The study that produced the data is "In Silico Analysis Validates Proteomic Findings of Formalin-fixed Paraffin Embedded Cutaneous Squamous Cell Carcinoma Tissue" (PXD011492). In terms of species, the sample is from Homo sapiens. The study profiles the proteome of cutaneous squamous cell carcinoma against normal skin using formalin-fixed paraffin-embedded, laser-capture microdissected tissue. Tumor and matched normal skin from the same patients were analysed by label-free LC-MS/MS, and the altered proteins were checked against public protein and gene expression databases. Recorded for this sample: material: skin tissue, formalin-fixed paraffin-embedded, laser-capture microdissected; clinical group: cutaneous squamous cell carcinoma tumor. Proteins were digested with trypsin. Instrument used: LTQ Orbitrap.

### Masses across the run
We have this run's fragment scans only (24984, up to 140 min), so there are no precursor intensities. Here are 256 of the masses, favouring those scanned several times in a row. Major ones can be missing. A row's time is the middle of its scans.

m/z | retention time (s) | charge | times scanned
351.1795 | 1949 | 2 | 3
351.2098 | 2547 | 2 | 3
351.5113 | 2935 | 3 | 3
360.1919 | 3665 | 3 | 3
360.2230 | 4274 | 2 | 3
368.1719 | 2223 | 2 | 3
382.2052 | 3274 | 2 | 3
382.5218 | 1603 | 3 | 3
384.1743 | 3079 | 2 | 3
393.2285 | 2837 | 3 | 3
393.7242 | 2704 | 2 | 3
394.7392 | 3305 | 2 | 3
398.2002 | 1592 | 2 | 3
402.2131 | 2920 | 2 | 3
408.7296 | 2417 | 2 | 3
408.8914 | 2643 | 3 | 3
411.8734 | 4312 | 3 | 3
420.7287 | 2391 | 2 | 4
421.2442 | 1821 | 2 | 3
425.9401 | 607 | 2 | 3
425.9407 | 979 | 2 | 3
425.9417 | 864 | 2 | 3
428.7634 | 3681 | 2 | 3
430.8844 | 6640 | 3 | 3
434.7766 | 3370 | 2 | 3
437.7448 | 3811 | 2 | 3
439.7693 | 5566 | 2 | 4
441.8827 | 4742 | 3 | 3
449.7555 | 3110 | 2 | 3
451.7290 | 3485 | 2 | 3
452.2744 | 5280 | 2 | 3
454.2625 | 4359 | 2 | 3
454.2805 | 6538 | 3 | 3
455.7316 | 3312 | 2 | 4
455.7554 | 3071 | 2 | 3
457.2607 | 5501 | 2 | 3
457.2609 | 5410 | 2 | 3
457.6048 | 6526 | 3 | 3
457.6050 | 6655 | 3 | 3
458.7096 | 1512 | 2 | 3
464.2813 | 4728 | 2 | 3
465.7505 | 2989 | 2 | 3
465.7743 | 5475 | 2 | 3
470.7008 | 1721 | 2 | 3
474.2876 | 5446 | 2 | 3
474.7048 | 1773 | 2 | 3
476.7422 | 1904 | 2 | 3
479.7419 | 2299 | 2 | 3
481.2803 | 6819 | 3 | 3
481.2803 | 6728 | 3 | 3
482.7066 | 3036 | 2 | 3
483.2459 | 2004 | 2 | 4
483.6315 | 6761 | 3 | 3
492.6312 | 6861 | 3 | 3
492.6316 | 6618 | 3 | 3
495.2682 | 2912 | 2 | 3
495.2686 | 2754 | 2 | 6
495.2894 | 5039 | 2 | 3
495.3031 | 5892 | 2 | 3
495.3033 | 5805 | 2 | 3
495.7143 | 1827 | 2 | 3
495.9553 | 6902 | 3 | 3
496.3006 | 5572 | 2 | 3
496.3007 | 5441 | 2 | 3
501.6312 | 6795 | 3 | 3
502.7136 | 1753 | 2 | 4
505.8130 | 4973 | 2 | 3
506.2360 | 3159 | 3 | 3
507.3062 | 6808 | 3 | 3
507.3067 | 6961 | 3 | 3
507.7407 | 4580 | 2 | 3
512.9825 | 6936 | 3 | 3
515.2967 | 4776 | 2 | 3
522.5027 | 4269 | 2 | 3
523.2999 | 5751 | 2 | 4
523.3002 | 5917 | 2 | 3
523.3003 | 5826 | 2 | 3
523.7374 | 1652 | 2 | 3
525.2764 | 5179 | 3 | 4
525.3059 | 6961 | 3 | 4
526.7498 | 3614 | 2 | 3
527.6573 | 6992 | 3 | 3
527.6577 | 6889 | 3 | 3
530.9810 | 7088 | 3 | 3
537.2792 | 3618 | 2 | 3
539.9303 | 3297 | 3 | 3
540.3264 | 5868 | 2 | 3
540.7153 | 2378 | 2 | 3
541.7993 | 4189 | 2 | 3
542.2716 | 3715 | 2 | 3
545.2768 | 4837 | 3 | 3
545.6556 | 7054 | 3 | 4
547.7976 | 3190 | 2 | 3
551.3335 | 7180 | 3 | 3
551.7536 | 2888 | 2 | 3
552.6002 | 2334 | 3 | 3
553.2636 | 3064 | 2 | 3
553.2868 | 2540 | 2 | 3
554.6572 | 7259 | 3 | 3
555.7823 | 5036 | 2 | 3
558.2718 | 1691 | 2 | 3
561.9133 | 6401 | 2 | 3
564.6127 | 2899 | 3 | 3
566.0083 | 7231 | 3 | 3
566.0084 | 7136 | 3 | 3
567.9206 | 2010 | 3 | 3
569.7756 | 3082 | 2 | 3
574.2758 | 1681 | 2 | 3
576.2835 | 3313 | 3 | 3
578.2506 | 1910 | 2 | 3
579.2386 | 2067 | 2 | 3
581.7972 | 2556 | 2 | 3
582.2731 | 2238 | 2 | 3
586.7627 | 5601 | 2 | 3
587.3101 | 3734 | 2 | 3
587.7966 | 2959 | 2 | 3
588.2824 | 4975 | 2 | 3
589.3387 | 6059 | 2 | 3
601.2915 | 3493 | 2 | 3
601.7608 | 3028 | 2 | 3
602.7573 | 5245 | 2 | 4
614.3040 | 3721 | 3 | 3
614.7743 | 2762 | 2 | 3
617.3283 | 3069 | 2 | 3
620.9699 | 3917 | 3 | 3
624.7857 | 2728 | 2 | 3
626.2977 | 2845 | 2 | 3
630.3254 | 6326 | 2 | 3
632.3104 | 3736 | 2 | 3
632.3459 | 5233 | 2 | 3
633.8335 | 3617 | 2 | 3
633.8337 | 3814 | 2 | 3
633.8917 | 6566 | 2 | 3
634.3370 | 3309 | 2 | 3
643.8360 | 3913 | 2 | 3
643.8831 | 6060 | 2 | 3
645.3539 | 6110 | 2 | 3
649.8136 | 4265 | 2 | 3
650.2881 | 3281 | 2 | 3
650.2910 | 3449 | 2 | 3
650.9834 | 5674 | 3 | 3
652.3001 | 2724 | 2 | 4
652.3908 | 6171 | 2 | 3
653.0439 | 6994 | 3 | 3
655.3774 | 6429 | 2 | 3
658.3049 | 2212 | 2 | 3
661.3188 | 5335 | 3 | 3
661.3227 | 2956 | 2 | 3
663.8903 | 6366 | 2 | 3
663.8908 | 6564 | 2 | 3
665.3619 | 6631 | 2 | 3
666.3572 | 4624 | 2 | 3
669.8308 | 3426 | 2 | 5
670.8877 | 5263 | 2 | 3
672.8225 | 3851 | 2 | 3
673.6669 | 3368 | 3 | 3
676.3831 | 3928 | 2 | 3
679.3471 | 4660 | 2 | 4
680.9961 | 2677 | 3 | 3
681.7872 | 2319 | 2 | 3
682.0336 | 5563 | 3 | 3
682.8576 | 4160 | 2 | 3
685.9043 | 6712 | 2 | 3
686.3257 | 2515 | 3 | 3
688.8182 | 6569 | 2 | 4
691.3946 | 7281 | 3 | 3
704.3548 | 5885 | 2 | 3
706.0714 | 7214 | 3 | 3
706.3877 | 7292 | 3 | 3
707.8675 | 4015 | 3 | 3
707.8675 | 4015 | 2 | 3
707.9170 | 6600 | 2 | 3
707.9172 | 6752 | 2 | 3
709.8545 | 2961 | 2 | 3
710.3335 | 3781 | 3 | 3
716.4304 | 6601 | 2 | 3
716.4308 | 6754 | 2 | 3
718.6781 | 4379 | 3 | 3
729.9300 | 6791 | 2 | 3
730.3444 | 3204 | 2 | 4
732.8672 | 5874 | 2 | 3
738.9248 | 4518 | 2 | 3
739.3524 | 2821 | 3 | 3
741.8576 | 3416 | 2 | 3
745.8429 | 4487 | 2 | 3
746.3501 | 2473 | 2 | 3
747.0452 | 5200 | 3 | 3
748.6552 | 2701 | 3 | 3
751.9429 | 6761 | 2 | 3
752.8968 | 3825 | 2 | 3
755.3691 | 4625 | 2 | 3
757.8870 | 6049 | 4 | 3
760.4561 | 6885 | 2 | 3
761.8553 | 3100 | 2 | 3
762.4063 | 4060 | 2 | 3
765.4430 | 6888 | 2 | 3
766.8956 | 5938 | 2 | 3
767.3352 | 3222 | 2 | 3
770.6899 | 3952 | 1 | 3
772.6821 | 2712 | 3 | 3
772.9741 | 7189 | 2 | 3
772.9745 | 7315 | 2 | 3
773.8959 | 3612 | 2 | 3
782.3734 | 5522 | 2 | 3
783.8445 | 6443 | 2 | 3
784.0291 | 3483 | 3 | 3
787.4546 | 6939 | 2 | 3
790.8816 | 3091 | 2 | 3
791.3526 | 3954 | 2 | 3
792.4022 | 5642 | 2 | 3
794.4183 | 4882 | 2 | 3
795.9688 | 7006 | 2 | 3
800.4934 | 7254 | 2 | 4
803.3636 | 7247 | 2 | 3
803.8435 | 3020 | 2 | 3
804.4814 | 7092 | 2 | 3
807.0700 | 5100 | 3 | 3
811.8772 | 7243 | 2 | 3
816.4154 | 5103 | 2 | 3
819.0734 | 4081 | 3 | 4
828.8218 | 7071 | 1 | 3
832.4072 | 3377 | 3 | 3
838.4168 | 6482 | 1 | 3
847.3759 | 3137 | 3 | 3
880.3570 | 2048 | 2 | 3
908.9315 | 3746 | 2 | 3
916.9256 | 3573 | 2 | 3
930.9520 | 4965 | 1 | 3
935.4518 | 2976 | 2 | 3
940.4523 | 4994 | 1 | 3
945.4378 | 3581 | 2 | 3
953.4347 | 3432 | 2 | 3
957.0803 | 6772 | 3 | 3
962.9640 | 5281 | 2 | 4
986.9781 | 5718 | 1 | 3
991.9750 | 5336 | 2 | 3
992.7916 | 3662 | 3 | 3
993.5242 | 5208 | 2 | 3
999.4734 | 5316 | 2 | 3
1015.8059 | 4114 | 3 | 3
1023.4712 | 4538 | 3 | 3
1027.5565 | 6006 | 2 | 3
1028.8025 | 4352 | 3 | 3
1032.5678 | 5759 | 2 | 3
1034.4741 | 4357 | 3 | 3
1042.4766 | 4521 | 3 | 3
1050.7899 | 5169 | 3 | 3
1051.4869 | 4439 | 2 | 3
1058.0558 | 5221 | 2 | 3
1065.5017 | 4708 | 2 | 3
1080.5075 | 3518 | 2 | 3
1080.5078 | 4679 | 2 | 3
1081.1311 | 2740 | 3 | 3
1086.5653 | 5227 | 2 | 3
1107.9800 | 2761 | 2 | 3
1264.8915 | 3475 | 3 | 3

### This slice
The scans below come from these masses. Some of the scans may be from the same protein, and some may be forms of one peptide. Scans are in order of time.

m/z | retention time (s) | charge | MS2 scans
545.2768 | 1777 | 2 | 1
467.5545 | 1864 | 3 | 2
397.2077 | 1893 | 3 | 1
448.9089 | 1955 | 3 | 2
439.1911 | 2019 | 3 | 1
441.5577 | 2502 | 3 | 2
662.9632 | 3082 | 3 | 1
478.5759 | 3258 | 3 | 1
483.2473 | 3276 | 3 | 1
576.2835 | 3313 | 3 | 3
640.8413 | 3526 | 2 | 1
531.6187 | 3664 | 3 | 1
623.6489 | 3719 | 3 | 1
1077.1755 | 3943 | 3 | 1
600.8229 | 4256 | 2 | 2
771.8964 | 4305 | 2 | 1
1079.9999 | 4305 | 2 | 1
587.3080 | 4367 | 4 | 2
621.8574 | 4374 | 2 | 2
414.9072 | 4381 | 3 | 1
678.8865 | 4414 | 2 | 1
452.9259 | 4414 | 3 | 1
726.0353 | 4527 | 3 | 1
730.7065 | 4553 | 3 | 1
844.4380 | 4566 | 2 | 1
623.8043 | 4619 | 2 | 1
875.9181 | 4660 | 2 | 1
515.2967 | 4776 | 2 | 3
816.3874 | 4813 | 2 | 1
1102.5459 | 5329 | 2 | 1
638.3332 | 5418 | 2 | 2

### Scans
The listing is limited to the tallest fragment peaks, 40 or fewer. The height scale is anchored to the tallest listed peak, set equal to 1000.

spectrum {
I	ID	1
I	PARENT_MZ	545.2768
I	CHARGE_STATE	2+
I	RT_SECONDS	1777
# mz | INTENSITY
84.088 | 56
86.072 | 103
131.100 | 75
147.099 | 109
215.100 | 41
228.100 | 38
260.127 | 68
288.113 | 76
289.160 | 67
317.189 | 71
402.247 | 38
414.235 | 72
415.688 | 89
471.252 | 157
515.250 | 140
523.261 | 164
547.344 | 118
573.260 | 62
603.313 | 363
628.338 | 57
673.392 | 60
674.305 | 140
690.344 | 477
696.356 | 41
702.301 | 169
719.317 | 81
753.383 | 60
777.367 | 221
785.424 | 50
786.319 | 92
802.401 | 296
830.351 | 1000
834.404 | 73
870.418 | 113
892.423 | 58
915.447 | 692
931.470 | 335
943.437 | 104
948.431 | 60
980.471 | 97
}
Candidate: [Carbamidomethyl]-TEEREQIK
Certainty: 90%
From: Keratin, type II cytoskeletal 5 (KRT5, P13647) (or a close relative)
Peak identities:
ion	m/z
a2	260.127
b2	288.113
b6++	415.688
b4	573.260
y5	673.392
a5	674.305
b5	702.301
y6-NH3	785.424
b6	830.351
a7	915.447
y7	931.470
b7	943.437

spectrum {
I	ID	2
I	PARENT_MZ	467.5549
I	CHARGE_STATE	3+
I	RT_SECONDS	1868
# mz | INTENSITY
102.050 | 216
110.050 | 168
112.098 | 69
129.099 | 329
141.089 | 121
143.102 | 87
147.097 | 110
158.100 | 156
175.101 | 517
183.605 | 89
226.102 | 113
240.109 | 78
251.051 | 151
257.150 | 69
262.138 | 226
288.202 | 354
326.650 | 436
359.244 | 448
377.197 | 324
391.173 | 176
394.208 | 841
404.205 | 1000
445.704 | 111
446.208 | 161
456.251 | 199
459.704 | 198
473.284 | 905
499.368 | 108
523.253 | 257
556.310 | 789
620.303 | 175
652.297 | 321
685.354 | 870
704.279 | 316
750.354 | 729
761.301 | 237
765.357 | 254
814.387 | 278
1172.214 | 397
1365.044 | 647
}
Candidate: K[Methyl]NHEEEM[Oxidation]NALR
Certainty: 45%
Also possible: KNHE[Methyl]EEM[Oxidation]NALR (prob. 20%)
These differ only in where the modification sits.
From: Keratin, type I cytoskeletal 14 (KRT14, P02533) (or a close relative), if the peptide is right
Peak identities (top candidate):
ion	m/z
b4++	262.138
y2	288.202
b5++	326.650
y3	359.244
b3-NH3	377.197
b6++	391.173
y4-NH3	456.251
y4	473.284
b4	523.253
y5	620.303
b5	652.297
y6-CH4SO	685.354

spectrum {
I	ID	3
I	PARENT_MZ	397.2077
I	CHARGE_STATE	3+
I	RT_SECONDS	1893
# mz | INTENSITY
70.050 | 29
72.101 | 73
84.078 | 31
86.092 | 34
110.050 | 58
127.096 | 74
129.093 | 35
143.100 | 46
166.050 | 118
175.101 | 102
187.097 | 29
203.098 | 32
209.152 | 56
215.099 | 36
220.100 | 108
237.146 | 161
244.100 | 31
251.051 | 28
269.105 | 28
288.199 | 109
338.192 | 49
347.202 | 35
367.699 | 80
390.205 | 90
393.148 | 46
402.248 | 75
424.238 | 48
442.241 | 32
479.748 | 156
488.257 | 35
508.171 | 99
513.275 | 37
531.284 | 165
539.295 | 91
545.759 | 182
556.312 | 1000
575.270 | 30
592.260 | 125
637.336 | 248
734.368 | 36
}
Candidate: VDQLK[Methyl]SDQSR
Certainty: 90%
From: Keratin, type II cytoskeletal 1 (KRT1, P04264) (or a close relative)
Peak identities:
ion	m/z
y3-NH3++	187.097
b2	215.099
y3	390.205
y7++	424.238
y8-NH3++	479.748
y8++	488.257
y5	592.260
y6	734.368

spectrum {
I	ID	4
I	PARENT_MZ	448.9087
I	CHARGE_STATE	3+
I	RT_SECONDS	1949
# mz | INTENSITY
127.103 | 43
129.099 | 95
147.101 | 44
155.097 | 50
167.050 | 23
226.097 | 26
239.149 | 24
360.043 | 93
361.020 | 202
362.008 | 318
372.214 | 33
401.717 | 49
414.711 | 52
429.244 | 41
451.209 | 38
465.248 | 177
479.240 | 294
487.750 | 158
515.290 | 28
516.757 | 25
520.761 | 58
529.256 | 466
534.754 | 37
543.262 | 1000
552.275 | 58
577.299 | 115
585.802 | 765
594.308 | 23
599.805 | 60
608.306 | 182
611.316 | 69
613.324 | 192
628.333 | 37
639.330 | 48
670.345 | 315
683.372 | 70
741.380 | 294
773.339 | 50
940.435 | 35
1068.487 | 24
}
Candidate: VRTE[Carbamidomethyl]EREQIK
Certainty: 15%
Also possible: VRTEE[Carbamidomethyl]REQIK (prob. 5%); VRTEERE[Carbamidomethyl]QIK (prob. 5%); [Carbamidomethyl]-VRTEEREQIK (prob. 5%)
These differ only in where the modification sits.
From: Keratin, type II cytoskeletal 5 (KRT5, P13647) (or a close relative), if the peptide is right
Peak identities (top candidate):
ion	m/z
b2-NH3	239.149
y6++	401.717
b7++	479.240
b8-NH3++	534.754
b8++	543.262
b9++	599.805
b7-NH3	940.435
b8-NH3	1068.487

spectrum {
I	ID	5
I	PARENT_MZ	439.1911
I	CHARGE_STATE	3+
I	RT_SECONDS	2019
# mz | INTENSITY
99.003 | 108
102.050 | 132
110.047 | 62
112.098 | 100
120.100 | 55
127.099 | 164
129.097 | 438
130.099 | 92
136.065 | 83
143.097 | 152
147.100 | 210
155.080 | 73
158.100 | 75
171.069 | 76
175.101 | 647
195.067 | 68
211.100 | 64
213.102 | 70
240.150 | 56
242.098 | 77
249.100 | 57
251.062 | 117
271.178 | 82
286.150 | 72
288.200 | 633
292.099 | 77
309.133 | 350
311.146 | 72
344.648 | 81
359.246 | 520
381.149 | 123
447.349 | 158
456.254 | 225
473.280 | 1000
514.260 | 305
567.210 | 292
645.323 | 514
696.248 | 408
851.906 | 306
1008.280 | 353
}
Candidate: [Carbamidomethyl]-NHEEEM[Oxidation]NALR
Certainty: 45%
Also possible: NH[Carbamidomethyl]EEEM[Oxidation]NALR (prob. 30%)
These differ only in where the modification sits.
From: Keratin, type I cytoskeletal 14 (KRT14, P02533) (or a close relative), if the peptide is right
Peak identities (top candidate):
ion	m/z
y2-NH3	271.178
y2	288.200
b2-NH3	292.099
b2	309.133
y3	359.246
y4-NH3	456.254
y4	473.280
b4	567.210
b5	696.248

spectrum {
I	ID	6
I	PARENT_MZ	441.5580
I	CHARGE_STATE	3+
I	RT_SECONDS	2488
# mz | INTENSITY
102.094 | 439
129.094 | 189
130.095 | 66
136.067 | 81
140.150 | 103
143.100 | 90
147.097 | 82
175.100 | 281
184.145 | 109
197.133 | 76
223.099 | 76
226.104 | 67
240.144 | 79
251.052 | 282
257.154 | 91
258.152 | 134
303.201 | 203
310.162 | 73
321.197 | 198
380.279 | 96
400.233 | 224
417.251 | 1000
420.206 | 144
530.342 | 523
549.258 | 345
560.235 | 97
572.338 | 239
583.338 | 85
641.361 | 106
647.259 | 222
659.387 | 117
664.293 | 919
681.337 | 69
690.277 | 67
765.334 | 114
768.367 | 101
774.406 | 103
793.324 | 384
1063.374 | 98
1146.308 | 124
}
Candidate: NK[Methyl]YEDEINKR
Certainty: 40%
From: Keratin, type II cytoskeletal 1 (KRT1, P04264) (or a close relative), if the peptide is right
Peak identities:
ion	m/z
b2	257.154
y3-NH3	400.233
y3	417.251
y4	530.342
b4	549.258
y5-H2O	641.361
b5-NH3	647.259
y5	659.387
b5	664.293
a6	765.334
y6	774.406
b6	793.324

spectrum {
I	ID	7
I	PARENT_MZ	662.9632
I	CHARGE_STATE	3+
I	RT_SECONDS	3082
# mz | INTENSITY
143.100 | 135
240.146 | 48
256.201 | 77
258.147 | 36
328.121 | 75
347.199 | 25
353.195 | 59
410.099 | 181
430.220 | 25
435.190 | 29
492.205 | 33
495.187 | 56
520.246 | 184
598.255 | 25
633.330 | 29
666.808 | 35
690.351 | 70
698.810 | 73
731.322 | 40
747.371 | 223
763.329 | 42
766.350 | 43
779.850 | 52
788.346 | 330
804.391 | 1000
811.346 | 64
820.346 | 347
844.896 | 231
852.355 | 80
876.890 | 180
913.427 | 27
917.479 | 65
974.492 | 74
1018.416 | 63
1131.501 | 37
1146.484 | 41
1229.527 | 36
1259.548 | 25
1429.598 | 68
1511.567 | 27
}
Candidate: TSSSSMKGSC[Carbamidomethyl]GIGGGIGGGSSR
Certainty: 90%
From: Keratin, type I cytoskeletal 14 (KRT14, P02533) (or a close relative)
Peak identities:
ion	m/z
y6	520.246
y7	633.330
y8	690.351
y9	747.371
y10	804.391
b19-NH3++	811.346
y11	917.479
y12	974.492

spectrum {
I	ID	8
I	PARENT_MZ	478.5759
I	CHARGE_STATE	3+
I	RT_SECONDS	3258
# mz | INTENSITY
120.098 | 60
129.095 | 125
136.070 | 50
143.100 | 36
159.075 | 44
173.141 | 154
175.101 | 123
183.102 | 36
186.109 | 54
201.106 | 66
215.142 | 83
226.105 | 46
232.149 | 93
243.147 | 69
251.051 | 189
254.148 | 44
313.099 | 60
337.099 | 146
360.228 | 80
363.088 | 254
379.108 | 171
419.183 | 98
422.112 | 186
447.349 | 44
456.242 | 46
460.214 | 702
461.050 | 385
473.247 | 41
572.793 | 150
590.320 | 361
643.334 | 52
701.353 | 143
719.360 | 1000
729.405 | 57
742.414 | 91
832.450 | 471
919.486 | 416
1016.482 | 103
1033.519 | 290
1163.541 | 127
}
Candidate: ASLENSLEETKGR
Certainty: 99%
From: Keratin, type I cytoskeletal 14 (KRT14, P02533) (or a close relative)
Peak identities:
ion	m/z
b2	159.075
b3-H2O	254.148
y3	360.228
y5	590.320
y6-H2O	701.353
y6	719.360
y7	832.450
y8	919.486
y9-NH3	1016.482
y9	1033.519

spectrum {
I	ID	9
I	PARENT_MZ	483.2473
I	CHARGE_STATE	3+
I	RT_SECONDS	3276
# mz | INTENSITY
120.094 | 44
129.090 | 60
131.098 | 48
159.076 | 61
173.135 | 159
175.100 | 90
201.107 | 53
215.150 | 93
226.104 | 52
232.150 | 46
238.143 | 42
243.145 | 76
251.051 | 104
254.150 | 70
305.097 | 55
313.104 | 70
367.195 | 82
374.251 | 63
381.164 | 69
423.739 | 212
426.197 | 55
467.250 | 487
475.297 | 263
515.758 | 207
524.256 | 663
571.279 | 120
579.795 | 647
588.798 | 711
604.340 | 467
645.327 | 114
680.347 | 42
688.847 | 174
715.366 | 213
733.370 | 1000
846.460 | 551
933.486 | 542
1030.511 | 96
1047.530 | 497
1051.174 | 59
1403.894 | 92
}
Compared with scan 8, this peptide measures about 14.01 Da heavier. The peaks in common include that scan's b2. Shifted by that mass: scan 8's y3 to 374.251, y5 to 604.340, y6 to 733.370, y7 to 846.460, y8 to 933.486.
Candidate: ASLENSLEETK[Methyl]GR
Certainty: 85%
From: Keratin, type I cytoskeletal 14 (KRT14, P02533) (or a close relative)
Peak identities:
ion	m/z
b2	159.076
b3-H2O	254.150
y6++	367.195
y3	374.251
y7++	423.739
y8++	467.250
y4	475.297
y9-NH3++	515.758
y10-H2O++	579.795
y10++	588.798
y5	604.340
y11++	645.327
y12-NH3++	680.347
y12++	688.847
b7	715.366
y6	733.370
y7	846.460
y8	933.486
y9-NH3	1030.511
y9	1047.530

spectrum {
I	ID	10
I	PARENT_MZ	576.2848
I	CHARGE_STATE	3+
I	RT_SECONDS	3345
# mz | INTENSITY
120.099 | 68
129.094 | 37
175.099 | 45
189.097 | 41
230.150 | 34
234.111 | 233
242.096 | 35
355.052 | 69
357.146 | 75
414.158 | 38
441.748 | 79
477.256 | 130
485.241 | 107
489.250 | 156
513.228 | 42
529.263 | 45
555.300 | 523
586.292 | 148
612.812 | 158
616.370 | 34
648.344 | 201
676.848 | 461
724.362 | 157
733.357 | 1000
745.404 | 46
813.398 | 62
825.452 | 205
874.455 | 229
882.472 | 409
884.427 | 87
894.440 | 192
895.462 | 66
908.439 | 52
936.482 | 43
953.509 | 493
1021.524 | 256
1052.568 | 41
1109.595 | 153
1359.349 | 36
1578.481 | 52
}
Candidate: GFP[Oxidation]GQDGLAGPKGAPGER
Certainty: 35%
From: Collagen alpha-1(II) chain (COL2A1, P02458), if the peptide is right
Peak identities:
ion	m/z
b4-H2O	357.146
internal-P[Oxidation]GQD	414.158
y5	529.263
y12++	555.300
y6	586.292
y13++	612.812
y14++	676.848
y11	1052.568
y12	1109.595

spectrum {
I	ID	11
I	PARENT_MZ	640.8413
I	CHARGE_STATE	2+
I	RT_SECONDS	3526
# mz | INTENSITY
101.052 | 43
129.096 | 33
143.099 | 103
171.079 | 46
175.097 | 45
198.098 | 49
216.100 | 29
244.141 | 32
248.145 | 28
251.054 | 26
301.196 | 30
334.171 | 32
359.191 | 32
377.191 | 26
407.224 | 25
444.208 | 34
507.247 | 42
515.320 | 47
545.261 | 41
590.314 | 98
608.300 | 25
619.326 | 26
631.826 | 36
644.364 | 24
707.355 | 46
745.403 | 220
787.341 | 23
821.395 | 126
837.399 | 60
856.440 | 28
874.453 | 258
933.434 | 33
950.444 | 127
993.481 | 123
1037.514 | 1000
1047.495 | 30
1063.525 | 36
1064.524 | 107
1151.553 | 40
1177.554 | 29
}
Candidate: TK[Methyl]YETELNLR
Certainty: 90%
From: Keratin, type I cytoskeletal 14 (KRT14, P02533) (or a close relative)
Peak identities:
ion	m/z
b3	407.224
y4	515.320
y9++	590.314
p-H2O++	631.826
y5	644.364
y7-H2O	856.440
y7	874.453
b8	993.481
y8	1037.514

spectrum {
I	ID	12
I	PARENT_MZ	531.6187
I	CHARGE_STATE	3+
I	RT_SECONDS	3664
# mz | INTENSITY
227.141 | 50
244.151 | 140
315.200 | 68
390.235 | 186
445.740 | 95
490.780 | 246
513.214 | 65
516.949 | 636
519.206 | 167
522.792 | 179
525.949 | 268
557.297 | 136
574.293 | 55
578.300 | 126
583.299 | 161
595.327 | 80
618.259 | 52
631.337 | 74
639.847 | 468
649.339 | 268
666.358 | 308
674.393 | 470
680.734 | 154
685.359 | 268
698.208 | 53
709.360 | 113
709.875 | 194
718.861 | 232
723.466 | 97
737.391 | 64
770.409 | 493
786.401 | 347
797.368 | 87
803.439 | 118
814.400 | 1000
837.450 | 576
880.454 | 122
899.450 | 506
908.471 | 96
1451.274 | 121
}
Candidate: [Carbamidomethyl]-TRLEQEIATYRR
Certainty: 60%
From: Keratin, type I cytoskeletal 14 (KRT14, P02533) (or a close relative), if the peptide is right
Peak identities:
ion	m/z
y6++	390.235
y7-H2O++	445.740
p-NH3+++	525.949
b4	557.297
y9-H2O++	574.293
y4-NH3	578.300
y9++	583.299
y4	595.327
y10-NH3++	631.337
y10++	639.847
y5-NH3	649.339
y5	666.358
b5	685.359
b11++	709.875
b6-NH3	797.368
b6	814.400

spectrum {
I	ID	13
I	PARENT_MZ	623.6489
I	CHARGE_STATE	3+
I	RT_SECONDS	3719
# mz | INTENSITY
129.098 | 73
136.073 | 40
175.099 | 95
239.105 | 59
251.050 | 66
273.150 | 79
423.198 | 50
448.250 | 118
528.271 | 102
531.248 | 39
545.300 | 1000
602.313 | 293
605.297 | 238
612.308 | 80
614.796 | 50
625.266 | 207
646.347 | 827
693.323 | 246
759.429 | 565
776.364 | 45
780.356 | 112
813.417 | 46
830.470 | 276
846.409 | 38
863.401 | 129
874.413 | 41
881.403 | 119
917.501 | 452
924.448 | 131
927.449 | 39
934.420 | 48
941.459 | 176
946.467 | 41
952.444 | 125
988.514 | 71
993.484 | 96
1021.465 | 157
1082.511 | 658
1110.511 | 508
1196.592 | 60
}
Candidate: SGGSR[Methyl]SFSTASAITPSVSR
Certainty: 80%
From: Keratin, type II cytoskeletal 5 (KRT5, P13647) (or a close relative), if the peptide is right
Peak identities:
ion	m/z
y5++	273.150
y4	448.250
y5-NH3	528.271
y5	545.300
b13++	612.308
y6	646.347
b7	693.323
y7	759.429
b8	780.356
y8	830.470
b9-H2O	863.401
b9	881.403
y9	917.501
a10	924.448
b10-H2O	934.420
b10	952.444
b11-H2O	1021.465
a12	1082.511
b12	1110.511

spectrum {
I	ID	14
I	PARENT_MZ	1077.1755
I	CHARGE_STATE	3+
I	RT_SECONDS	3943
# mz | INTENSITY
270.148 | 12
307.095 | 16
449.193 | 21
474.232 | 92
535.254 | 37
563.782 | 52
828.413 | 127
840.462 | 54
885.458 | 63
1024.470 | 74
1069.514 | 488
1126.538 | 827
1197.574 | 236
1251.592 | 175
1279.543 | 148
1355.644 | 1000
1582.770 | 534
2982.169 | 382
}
Candidate: GPSGP[Oxidation]P[Oxidation]GPDGNKGEP[Oxidation]GVVGAVGTAGPSGPSGLP[Oxidation]GER
Certainty: 10%
Also possible: GPSGPP[Oxidation]GP[Oxidation]DGNKGEP[Oxidation]GVVGAVGTAGPSGPSGLP[Oxidation]GER (prob. 10%); GP[Oxidation]SGPP[Oxidation]GPDGNKGEP[Oxidation]GVVGAVGTAGPSGPSGLP[Oxidation]GER (prob. 10%)
These differ only in where the modification sits.
From: Collagen alpha-2(I) chain (COL1A2, P08123), if the peptide is right
Peak identities (top candidate):
ion	m/z
y4	474.232
y8	828.413
y11	1069.514
y12	1126.538
y13	1197.574
b14	1279.543
y15	1355.644
y18	1582.770

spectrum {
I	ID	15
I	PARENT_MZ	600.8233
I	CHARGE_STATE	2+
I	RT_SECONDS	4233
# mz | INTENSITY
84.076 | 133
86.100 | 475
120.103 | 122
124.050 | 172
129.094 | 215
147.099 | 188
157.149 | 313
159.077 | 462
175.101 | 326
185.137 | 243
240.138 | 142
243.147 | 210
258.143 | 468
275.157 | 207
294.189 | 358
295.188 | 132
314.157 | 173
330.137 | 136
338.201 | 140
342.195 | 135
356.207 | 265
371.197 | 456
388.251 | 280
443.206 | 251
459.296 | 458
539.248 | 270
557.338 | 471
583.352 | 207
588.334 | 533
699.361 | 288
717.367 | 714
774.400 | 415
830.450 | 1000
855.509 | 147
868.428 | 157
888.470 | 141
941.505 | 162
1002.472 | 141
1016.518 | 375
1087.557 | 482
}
Candidate: LAE[Carbamidomethyl]LEEALQK
Certainty: 85%
From: Keratin, type II cytoskeletal 5 (KRT5, P13647) (or a close relative)
Peak identities:
ion	m/z
y2-NH3	258.143
b3	371.197
y3	388.251
y4	459.296
y5	588.334
y6-H2O	699.361
y6	717.367
y7	830.450
y8	1016.518
y9	1087.557

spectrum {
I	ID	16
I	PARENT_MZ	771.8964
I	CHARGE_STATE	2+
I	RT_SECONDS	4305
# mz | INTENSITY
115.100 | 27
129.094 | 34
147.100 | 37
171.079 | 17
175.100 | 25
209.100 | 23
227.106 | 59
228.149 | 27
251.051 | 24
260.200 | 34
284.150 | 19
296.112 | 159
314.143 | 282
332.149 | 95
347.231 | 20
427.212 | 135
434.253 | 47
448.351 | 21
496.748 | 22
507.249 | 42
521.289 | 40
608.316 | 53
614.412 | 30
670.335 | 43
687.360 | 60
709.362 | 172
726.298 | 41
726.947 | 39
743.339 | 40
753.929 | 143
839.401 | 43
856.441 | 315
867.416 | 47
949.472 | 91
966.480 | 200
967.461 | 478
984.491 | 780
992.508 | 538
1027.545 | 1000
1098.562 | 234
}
Candidate: TTSIRQFTSSSSIK
Certainty: 85%
From: Keratin, type I cytoskeletal 17 (KRT17, Q04695) (or a close relative)
Peak identities:
ion	m/z
y2	260.200
y3	347.231
y4	434.253
y5	521.289
y6	608.316
b6-NH3	670.335
b6	687.360
y7	709.362
y8-NH3	839.401
y8	856.441
y9-H2O	966.480
y9-NH3	967.461
y9	984.491

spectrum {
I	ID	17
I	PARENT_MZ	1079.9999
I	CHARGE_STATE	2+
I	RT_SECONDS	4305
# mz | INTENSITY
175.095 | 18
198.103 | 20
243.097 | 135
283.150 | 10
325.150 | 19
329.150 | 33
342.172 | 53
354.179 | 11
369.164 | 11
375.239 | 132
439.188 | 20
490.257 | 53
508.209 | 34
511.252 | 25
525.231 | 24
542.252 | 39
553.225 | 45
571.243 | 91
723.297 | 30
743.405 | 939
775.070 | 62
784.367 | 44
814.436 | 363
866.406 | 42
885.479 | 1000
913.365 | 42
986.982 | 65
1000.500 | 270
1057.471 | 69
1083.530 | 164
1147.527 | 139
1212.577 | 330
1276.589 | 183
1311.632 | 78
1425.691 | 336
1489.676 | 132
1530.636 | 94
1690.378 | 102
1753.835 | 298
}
Candidate: [Carbamidomethyl]-GQVGGDVNVEM[Oxidation]DAAPGVDLSR
Certainty: 50%
From: Keratin, type I cytoskeletal 14 (KRT14, P02533) (or a close relative), if the peptide is right
Peak identities:
ion	m/z
b3-NH3	325.150
b3	342.172
y3	375.239
b5-NH3	439.188
y4	490.257
b6-H2O	553.225
b6	571.243
y7	743.405
b8	784.367
y8	814.436
b9-NH3	866.406
y9	885.479
y10	1000.500
y11-CH4SO	1083.530
y11	1147.527
y12-CH4SO	1212.577
y12	1276.589
y14-CH4SO	1425.691
y14	1489.676
y18-CH4SO	1753.835

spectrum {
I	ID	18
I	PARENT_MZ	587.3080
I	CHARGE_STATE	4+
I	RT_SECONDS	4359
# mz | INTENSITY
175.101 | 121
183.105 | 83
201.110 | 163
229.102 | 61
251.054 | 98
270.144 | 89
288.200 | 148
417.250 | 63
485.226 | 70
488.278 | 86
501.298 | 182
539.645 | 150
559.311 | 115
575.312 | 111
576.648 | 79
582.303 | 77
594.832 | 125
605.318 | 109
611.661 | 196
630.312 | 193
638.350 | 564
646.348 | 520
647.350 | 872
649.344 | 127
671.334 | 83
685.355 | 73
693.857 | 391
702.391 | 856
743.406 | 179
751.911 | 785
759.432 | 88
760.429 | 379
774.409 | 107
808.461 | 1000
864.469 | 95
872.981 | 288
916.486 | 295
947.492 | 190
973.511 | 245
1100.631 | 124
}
Candidate: EVATNSELVQSGK[Methyl]SEISELRR
Certainty: 25%
From: Keratin, type I cytoskeletal 14 (KRT14, P02533) (or a close relative), if the peptide is right
Peak identities:
ion	m/z
y10++	594.832
y11++	638.350
y17+++	649.344
y12-NH3++	693.857
y12++	702.391
y13-NH3++	743.406
y13++	751.911
y14++	808.461
y15-NH3++	864.469
y15++	872.981
y16++	916.486
y17++	973.511

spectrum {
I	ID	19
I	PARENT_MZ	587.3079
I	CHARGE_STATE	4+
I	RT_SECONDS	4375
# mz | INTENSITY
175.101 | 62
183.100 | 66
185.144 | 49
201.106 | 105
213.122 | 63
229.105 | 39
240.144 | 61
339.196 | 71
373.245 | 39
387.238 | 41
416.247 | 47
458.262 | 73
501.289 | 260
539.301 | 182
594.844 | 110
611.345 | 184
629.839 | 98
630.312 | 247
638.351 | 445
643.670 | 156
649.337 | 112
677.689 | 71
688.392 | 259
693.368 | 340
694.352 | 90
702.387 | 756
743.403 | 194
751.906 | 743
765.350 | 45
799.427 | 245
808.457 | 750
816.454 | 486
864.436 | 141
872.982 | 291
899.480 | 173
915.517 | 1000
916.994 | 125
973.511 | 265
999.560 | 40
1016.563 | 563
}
Candidate: EVATNSELVQSGK[Methyl]SEISELRR
Certainty: 30%
From: Keratin, type I cytoskeletal 14 (KRT14, P02533) (or a close relative), if the peptide is right
Peak identities:
ion	m/z
y6++	387.238
y14+++	539.301
y10++	594.844
y16+++	611.345
y11-NH3++	629.839
y11++	638.351
y17+++	649.337
y12-H2O++	693.368
y12++	702.387
y13-NH3++	743.403
y13++	751.906
y14++	808.457
y15++	872.982
y17++	973.511

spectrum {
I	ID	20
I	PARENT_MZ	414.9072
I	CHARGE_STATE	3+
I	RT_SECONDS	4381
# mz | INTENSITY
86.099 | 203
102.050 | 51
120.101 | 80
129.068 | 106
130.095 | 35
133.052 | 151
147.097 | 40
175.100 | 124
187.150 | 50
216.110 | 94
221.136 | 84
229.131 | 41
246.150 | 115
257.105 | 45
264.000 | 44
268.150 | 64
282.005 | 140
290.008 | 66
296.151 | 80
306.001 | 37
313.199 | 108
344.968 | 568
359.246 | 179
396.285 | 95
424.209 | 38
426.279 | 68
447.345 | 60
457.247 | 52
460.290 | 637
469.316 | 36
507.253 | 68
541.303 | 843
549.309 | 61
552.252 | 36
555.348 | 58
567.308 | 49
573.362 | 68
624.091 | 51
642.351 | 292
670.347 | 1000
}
Candidate: [Carbamidomethyl]-RVLDELTLAR
Certainty: 65%
From: Keratin, type I cytoskeletal 14 (KRT14, P02533) (or a close relative), if the peptide is right
Peak identities:
ion	m/z
imm(L/I)	86.099
y2-NH3	229.131
y2	246.150
b2	313.199
y3	359.246
b3	426.279
y8-NH3++	457.247
y4	460.290
b4	541.303
y5-H2O	555.348
y5	573.362
a5	642.351
b5	670.347

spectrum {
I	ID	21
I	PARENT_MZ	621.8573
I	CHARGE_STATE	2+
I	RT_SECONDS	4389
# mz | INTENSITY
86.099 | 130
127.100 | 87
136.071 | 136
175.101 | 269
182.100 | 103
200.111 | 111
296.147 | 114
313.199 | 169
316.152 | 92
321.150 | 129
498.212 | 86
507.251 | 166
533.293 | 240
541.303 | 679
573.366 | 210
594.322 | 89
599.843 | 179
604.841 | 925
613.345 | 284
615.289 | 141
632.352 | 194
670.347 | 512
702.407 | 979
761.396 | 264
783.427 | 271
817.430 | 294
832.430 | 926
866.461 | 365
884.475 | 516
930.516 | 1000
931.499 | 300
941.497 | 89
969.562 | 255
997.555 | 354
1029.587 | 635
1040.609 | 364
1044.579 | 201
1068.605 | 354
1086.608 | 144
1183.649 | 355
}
Candidate: [Carbamidomethyl]-RVLDELTLAR
Certainty: 70%
From: Keratin, type I cytoskeletal 14 (KRT14, P02533) (or a close relative), if the peptide is right
Peak identities:
ion	m/z
b2	313.199
b4	541.303
y5	573.366
p-NH3++	613.345
b5	670.347
y6	702.407
b6	783.427
y7	817.430
b7-H2O	866.461
b7	884.475
y8	930.516
a8	969.562
b8	997.555
y9	1029.587
b9	1068.605

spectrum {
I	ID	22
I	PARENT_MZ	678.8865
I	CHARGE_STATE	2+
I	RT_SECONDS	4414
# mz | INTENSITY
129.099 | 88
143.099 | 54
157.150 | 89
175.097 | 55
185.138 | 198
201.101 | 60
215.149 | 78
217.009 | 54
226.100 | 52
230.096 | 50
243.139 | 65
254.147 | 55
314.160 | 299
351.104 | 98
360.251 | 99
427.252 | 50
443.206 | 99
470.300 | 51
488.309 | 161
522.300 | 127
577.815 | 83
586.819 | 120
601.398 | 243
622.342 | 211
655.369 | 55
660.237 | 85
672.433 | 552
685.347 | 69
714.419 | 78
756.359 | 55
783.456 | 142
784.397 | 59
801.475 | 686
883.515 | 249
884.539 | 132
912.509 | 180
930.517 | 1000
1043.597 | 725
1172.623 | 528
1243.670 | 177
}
Candidate: LAELEEALQK[Methyl]AK
Certainty: 85%
From: Keratin, type II cytoskeletal 5 (KRT5, P13647) (or a close relative)
Peak identities:
ion	m/z
y1-H2O	129.099
y3	360.251
b4	427.252
internal-AELE	443.206
y4-H2O	470.300
y4	488.309
y9++	522.300
y10-H2O++	577.815
y10++	586.819
y5	601.398
y11++	622.342
y6	672.433
b7	756.359
y7-H2O	783.456
y7	801.475
y8-H2O	912.509
y8	930.517
y9	1043.597
y11	1243.670

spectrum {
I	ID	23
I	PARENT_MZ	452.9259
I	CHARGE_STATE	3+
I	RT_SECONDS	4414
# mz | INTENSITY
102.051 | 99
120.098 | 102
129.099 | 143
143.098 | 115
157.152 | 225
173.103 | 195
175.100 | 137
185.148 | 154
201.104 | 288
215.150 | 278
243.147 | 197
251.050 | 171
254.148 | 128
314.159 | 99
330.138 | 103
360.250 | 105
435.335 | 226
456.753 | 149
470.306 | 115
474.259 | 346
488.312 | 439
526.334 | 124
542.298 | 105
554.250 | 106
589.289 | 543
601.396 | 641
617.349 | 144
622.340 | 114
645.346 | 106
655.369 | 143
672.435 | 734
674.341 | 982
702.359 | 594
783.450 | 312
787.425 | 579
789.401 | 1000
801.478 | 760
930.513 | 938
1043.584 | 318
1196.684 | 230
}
The same neutral mass as scan 22, in a different charge state and at about the same time. Shared peaks include that scan's y4, y5, y6, y7, y8 and y11++.
Candidate: LAELEEALQK[Methyl]AK
Certainty: 85%
From: Keratin, type II cytoskeletal 5 (KRT5, P13647) (or a close relative)
Peak identities:
ion	m/z
y8-H2O++	456.753
y4-H2O	470.306
y4	488.312
y5	601.396
y11++	622.340
y6	672.435
y7	801.478
y8	930.513

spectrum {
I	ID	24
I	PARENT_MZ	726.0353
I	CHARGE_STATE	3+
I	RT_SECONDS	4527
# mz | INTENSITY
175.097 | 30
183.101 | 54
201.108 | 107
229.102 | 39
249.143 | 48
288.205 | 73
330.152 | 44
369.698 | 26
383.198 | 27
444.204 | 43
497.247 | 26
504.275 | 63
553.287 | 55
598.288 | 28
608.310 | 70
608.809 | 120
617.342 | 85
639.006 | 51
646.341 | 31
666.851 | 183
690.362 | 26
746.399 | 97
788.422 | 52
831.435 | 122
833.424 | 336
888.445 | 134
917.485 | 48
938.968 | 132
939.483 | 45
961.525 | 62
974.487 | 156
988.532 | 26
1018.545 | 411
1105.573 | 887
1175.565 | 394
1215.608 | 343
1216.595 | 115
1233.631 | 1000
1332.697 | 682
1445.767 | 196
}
Candidate: EVATNSELVQSGKSEISELR
Certainty: 99%
From: Keratin, type I cytoskeletal 14 (KRT14, P02533) (or a close relative)
Peak identities:
ion	m/z
y2	288.205
b4-H2O	383.198
internal-NSEL	444.204
y4	504.275
y10++	553.287
y11-H2O++	608.310
y11-NH3++	608.809
y12++	666.851
y6	746.399
y15++	831.435
y7	833.424
y16++	888.445
y17++	938.968
y8	961.525
y18++	974.487
y9	1018.545
y10	1105.573
y11-H2O	1215.608
y11-NH3	1216.595
y11	1233.631
y12	1332.697
y13	1445.767

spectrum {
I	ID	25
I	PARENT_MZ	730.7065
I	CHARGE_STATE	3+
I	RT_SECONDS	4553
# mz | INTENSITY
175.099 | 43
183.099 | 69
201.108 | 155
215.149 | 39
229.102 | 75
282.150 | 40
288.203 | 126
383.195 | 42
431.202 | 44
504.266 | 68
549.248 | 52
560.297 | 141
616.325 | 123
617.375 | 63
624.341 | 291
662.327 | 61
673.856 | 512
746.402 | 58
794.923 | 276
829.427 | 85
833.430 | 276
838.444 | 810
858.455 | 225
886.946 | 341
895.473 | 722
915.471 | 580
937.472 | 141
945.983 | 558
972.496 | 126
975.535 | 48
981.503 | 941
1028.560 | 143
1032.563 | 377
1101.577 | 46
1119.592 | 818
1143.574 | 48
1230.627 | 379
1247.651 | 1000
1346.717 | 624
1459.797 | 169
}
Compared with scan 24, this peptide measures about 14.01 Da heavier. Shared peaks include that scan's y2, y4, y6 and y7. Moved by the same mass, divided by the ion's charge: that scan's y8 to 975.535, y9 to 1032.563, y10 to 1119.592, y10++ to 560.297, y11 to 1247.651.
Candidate: EVATNSELVQSGK[Methyl]SEISELR
Certainty: 90%
From: Keratin, type I cytoskeletal 14 (KRT14, P02533) (or a close relative)
Peak identities:
ion	m/z
y2	288.203
b4-H2O	383.195
y4	504.266
y10++	560.297
y12++	673.856
y6	746.402
y14++	794.923
y15-H2O++	829.427
y7	833.430
y15++	838.444
y16-NH3++	886.946
y16++	895.473
y17-NH3++	937.472
y17++	945.983
y18-H2O++	972.496
y8	975.535
y18++	981.503
y9	1032.563
y10-H2O	1101.577
y10	1119.592
y11-NH3	1230.627
y11	1247.651
y12	1346.717
y13	1459.797

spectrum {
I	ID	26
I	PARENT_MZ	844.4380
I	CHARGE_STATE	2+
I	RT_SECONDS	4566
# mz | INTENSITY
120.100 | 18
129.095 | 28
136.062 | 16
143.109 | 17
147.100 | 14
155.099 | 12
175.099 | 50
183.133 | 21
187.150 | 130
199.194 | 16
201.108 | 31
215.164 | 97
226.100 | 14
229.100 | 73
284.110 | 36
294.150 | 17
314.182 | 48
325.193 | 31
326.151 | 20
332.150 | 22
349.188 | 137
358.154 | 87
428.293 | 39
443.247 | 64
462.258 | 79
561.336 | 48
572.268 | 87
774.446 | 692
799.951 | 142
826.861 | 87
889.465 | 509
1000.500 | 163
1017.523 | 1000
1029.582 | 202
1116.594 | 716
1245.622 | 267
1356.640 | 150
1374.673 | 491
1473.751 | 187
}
Candidate: TIVEEVQDGK[Formyl]VISSR
Certainty: 90%
From: Keratin, type I cytoskeletal 17 (KRT17, Q04695) (or a close relative)
Peak identities:
ion	m/z
y3-NH3	332.150
y3	349.188
b4	443.247
y4	462.258
y5	561.336
y7	774.446
y8	889.465
y9-NH3	1000.500
y9	1017.523
y10	1116.594
y11	1245.622
y12-H2O	1356.640
y12	1374.673
y13	1473.751

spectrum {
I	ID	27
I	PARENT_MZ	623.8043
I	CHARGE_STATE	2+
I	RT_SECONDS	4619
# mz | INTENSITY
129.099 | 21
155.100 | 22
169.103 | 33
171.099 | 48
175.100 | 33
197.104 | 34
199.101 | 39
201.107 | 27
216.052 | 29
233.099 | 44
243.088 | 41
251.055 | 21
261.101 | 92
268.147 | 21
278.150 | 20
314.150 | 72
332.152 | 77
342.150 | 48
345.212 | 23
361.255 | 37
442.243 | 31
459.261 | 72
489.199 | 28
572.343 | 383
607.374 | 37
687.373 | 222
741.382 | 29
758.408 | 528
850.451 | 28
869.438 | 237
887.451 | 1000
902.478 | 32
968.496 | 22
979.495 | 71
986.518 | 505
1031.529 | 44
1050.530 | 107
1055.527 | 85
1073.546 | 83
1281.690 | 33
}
Candidate: [Delta:H(2)C(2)]-M[Oxidation]SVEADINGLR
Certainty: 90%
From: Keratin, type I cytoskeletal 14 (KRT14, P02533) (or a close relative)
Peak identities:
ion	m/z
b3-H2O	342.150
y4-NH3	442.243
y4	459.261
b4	489.199
y5	572.343
y6	687.373
y7-NH3	741.382
y7	758.408
y8-H2O	869.438
y8	887.451
y9-H2O	968.496
y9	986.518
y10-H2O	1055.527
y10	1073.546

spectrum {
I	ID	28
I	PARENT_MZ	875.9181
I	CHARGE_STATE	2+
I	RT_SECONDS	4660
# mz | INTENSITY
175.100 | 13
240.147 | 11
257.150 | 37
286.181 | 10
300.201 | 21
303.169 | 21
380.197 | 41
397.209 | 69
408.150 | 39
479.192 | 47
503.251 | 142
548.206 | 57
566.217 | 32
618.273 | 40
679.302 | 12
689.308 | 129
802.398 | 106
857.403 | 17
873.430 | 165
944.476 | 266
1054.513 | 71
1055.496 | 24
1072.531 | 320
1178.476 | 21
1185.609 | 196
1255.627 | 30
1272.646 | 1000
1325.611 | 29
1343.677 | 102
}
Candidate: KQC[Trioxidation]ASLQAAIADAEQR
Certainty: 70%
From: Keratin, type II cytoskeletal 6C (KRT6C, P48668) (or a close relative), if the peptide is right
Peak identities:
ion	m/z
y2	303.169
b3	408.150
b4	479.192
y4	503.251
b5-H2O	548.206
b5	566.217
y5	618.273
b6	679.302
y6	689.308
y7	802.398
y8	873.430
y9	944.476
y10-H2O	1054.513
y10-NH3	1055.496
y10	1072.531
y11	1185.609
y12-NH3	1255.627
y12	1272.646
y13	1343.677

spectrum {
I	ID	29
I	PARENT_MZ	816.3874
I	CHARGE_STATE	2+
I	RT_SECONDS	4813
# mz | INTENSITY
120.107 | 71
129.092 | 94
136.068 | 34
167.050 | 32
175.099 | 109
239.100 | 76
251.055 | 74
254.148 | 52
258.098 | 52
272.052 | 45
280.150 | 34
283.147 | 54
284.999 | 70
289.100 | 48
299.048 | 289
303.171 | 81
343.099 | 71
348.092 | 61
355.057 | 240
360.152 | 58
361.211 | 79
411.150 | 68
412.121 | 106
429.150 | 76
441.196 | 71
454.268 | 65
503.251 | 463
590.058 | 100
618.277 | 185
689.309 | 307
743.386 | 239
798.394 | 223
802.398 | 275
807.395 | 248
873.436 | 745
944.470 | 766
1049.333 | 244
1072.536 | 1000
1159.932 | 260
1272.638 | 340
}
Candidate: QC[Carbamidomethyl]ASLQAAIADAEQR
Certainty: 99%
From: Keratin, type II cytoskeletal 6C (KRT6C, P48668) (or a close relative)
Peak identities:
ion	m/z
y2	303.171
b3-NH3	343.099
b4-H2O	429.150
y4	503.251
y5	618.277
y6	689.309
y7	802.398
y8	873.436
y9	944.470
y10	1072.536
y12	1272.638

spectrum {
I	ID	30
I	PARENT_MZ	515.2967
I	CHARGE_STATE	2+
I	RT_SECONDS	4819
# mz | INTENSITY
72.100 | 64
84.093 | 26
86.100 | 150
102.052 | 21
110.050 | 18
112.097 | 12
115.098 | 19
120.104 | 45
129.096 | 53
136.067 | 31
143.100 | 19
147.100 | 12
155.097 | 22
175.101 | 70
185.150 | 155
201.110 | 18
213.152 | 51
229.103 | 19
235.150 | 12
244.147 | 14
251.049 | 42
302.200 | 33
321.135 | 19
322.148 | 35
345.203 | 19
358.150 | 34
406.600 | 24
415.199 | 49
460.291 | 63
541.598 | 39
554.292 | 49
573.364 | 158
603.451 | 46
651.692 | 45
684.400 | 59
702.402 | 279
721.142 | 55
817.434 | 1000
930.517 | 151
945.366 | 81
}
Candidate: VLDELTLAR
Certainty: 99%
From: Keratin, type I cytoskeletal 14 (KRT14, P02533) (or a close relative)
Peak identities:
ion	m/z
y4	460.291
y5	573.364
y6-H2O	684.400
y6	702.402
y7	817.434
y8	930.517

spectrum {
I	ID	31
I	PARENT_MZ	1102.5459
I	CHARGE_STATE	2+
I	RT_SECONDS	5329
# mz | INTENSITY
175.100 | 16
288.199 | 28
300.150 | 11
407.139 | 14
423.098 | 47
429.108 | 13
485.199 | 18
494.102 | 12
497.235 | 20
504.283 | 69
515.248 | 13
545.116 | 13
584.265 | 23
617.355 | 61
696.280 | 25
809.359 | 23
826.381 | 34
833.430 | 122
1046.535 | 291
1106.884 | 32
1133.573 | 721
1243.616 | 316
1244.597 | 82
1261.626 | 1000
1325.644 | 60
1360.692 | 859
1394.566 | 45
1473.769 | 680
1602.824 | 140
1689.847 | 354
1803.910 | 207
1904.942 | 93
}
Against scan 24, this peptide measures about 27.99 Da heavier. The peaks in common include scan 24's y2, y4 and y7. Moved by the same mass: scan 24's y9 to 1046.535, y10 to 1133.573, y11 to 1261.626, y12 to 1360.692, y13 to 1473.769.
Candidate: EVATNSELVQSGK[Formyl]SEISELR
Certainty: 90%
From: Keratin, type I cytoskeletal 14 (KRT14, P02533) (or a close relative)
Peak identities:
ion	m/z
y2	288.199
b3	300.150
b5-H2O	497.235
y4	504.283
b5	515.248
b6-H2O	584.265
y5	617.355
b8-H2O	826.381
y7	833.430
y9	1046.535
y10	1133.573
y11-H2O	1243.616
y11-NH3	1244.597
y11	1261.626
y12	1360.692
y13	1473.769
y14	1602.824
y15	1689.847
y16	1803.910
y17	1904.942

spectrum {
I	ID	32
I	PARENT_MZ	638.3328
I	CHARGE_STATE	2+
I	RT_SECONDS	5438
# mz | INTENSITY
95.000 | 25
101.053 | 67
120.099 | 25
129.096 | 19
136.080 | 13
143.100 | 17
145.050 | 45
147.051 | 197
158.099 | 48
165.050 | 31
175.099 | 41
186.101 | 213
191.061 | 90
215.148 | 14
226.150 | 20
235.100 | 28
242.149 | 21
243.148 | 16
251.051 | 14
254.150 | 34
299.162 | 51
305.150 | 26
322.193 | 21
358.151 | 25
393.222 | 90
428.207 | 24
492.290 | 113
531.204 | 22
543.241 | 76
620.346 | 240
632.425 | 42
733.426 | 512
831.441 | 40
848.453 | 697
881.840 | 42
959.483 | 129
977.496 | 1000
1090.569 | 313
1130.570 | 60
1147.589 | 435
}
Candidate: [Carbamidomethyl]-AGLEDLQVAFR
Certainty: 75%
From: Calmodulin-like protein 5 (CALML5, Q9NZT1), if the peptide is right
Peak identities:
ion	m/z
internal-LQ	242.149
y2	322.193
y3	393.222
b4	428.207
y4	492.290
b5	543.241
y5	620.346
y6	733.426
y7-NH3	831.441
y7	848.453
y8-H2O	959.483
y8	977.496
y9	1090.569
y10-NH3	1130.570
y10	1147.589

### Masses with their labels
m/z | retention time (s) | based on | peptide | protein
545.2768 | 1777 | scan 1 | [Carbamidomethyl]-TEEREQIK | KRT5 (or a close relative)
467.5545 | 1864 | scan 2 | K[Methyl]NHEEEM[Oxidation]NALR (only a guess) | KRT14 (or a close relative), if the peptide is right
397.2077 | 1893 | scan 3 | VDQLK[Methyl]SDQSR | KRT1 (or a close relative)
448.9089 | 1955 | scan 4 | VRTE[Carbamidomethyl]EREQIK (only a guess) | KRT5 (or a close relative), if the peptide is right
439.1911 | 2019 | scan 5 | [Carbamidomethyl]-NHEEEM[Oxidation]NALR (only a guess) | KRT14 (or a close relative), if the peptide is right
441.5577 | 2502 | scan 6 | NK[Methyl]YEDEINKR (only a guess) | KRT1 (or a close relative), if the peptide is right
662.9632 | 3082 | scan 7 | TSSSSMKGSC[Carbamidomethyl]GIGGGIGGGSSR | KRT14 (or a close relative)
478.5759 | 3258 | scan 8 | ASLENSLEETKGR | KRT14 (or a close relative)
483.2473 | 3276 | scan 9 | ASLENSLEETK[Methyl]GR | KRT14 (or a close relative)
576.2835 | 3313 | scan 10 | GFP[Oxidation]GQDGLAGPKGAPGER (only a guess) | COL2A1, if the peptide is right
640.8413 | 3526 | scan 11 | TK[Methyl]YETELNLR | KRT14 (or a close relative)
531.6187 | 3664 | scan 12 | [Carbamidomethyl]-TRLEQEIATYRR (uncertain) | KRT14 (or a close relative), if the peptide is right
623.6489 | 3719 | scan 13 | SGGSR[Methyl]SFSTASAITPSVSR (uncertain) | KRT5 (or a close relative), if the peptide is right
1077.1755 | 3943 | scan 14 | GPSGP[Oxidation]P[Oxidation]GPDGNKGEP[Oxidation]GVVGAVGTAGPSGPSGLP[Oxidation]GER (only a guess) | COL1A2, if the peptide is right
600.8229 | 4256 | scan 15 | LAE[Carbamidomethyl]LEEALQK | KRT5 (or a close relative)
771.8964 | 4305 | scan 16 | TTSIRQFTSSSSIK | KRT17 (or a close relative)
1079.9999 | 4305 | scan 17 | [Carbamidomethyl]-GQVGGDVNVEM[Oxidation]DAAPGVDLSR (uncertain) | KRT14 (or a close relative), if the peptide is right
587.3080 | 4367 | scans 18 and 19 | EVATNSELVQSGK[Methyl]SEISELRR (only a guess) | KRT14 (or a close relative), if the peptide is right
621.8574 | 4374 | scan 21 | [Carbamidomethyl]-RVLDELTLAR (uncertain) | KRT14 (or a close relative), if the peptide is right
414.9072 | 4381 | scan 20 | [Carbamidomethyl]-RVLDELTLAR (uncertain) | KRT14 (or a close relative), if the peptide is right
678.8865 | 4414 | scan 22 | LAELEEALQK[Methyl]AK | KRT5 (or a close relative)
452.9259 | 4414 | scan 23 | LAELEEALQK[Methyl]AK | KRT5 (or a close relative)
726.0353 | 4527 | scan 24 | EVATNSELVQSGKSEISELR | KRT14 (or a close relative)
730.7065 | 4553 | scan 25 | EVATNSELVQSGK[Methyl]SEISELR | KRT14 (or a close relative)
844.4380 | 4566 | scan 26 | TIVEEVQDGK[Formyl]VISSR | KRT17 (or a close relative)
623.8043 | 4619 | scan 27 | [Delta:H(2)C(2)]-M[Oxidation]SVEADINGLR | KRT14 (or a close relative)
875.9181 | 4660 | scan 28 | KQC[Trioxidation]ASLQAAIADAEQR (uncertain) | KRT6C (or a close relative), if the peptide is right
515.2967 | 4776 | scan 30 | VLDELTLAR | KRT14 (or a close relative)
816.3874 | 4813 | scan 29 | QC[Carbamidomethyl]ASLQAAIADAEQR | KRT6C (or a close relative)
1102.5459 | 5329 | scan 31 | EVATNSELVQSGK[Formyl]SEISELR | KRT14 (or a close relative)
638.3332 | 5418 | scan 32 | [Carbamidomethyl]-AGLEDLQVAFR (uncertain) | CALML5, if the peptide is right

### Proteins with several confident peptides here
- Scans 1, 15, 22 and 23: 3 peptides of Keratin, type II cytoskeletal 5 (KRT5, P13647). These scans cover residues 166-173 and 432-443 of its 590 residues. 1 of the peptides could also come from a close relative. Scans 4 and 13 may belong here too.
- Scans 7, 8, 9, 11, 24, 25, 27, 30 and 31: 6 peptides of Keratin, type I cytoskeletal 14 (KRT14, P02533). These scans cover residues 9-30, 202-222, 224-232, 316-335 and 353-365 of its 472 residues. 5 of the peptides could also come from a close relative. Scans 2, 5, 12, 17, 18, 19, 20 and 21 may belong here too.
- Scans 16 and 26: 2 peptides of Keratin, type I cytoskeletal 17 (KRT17, Q04695). These scans cover residues 2-15 and 410-424 of its 432 residues.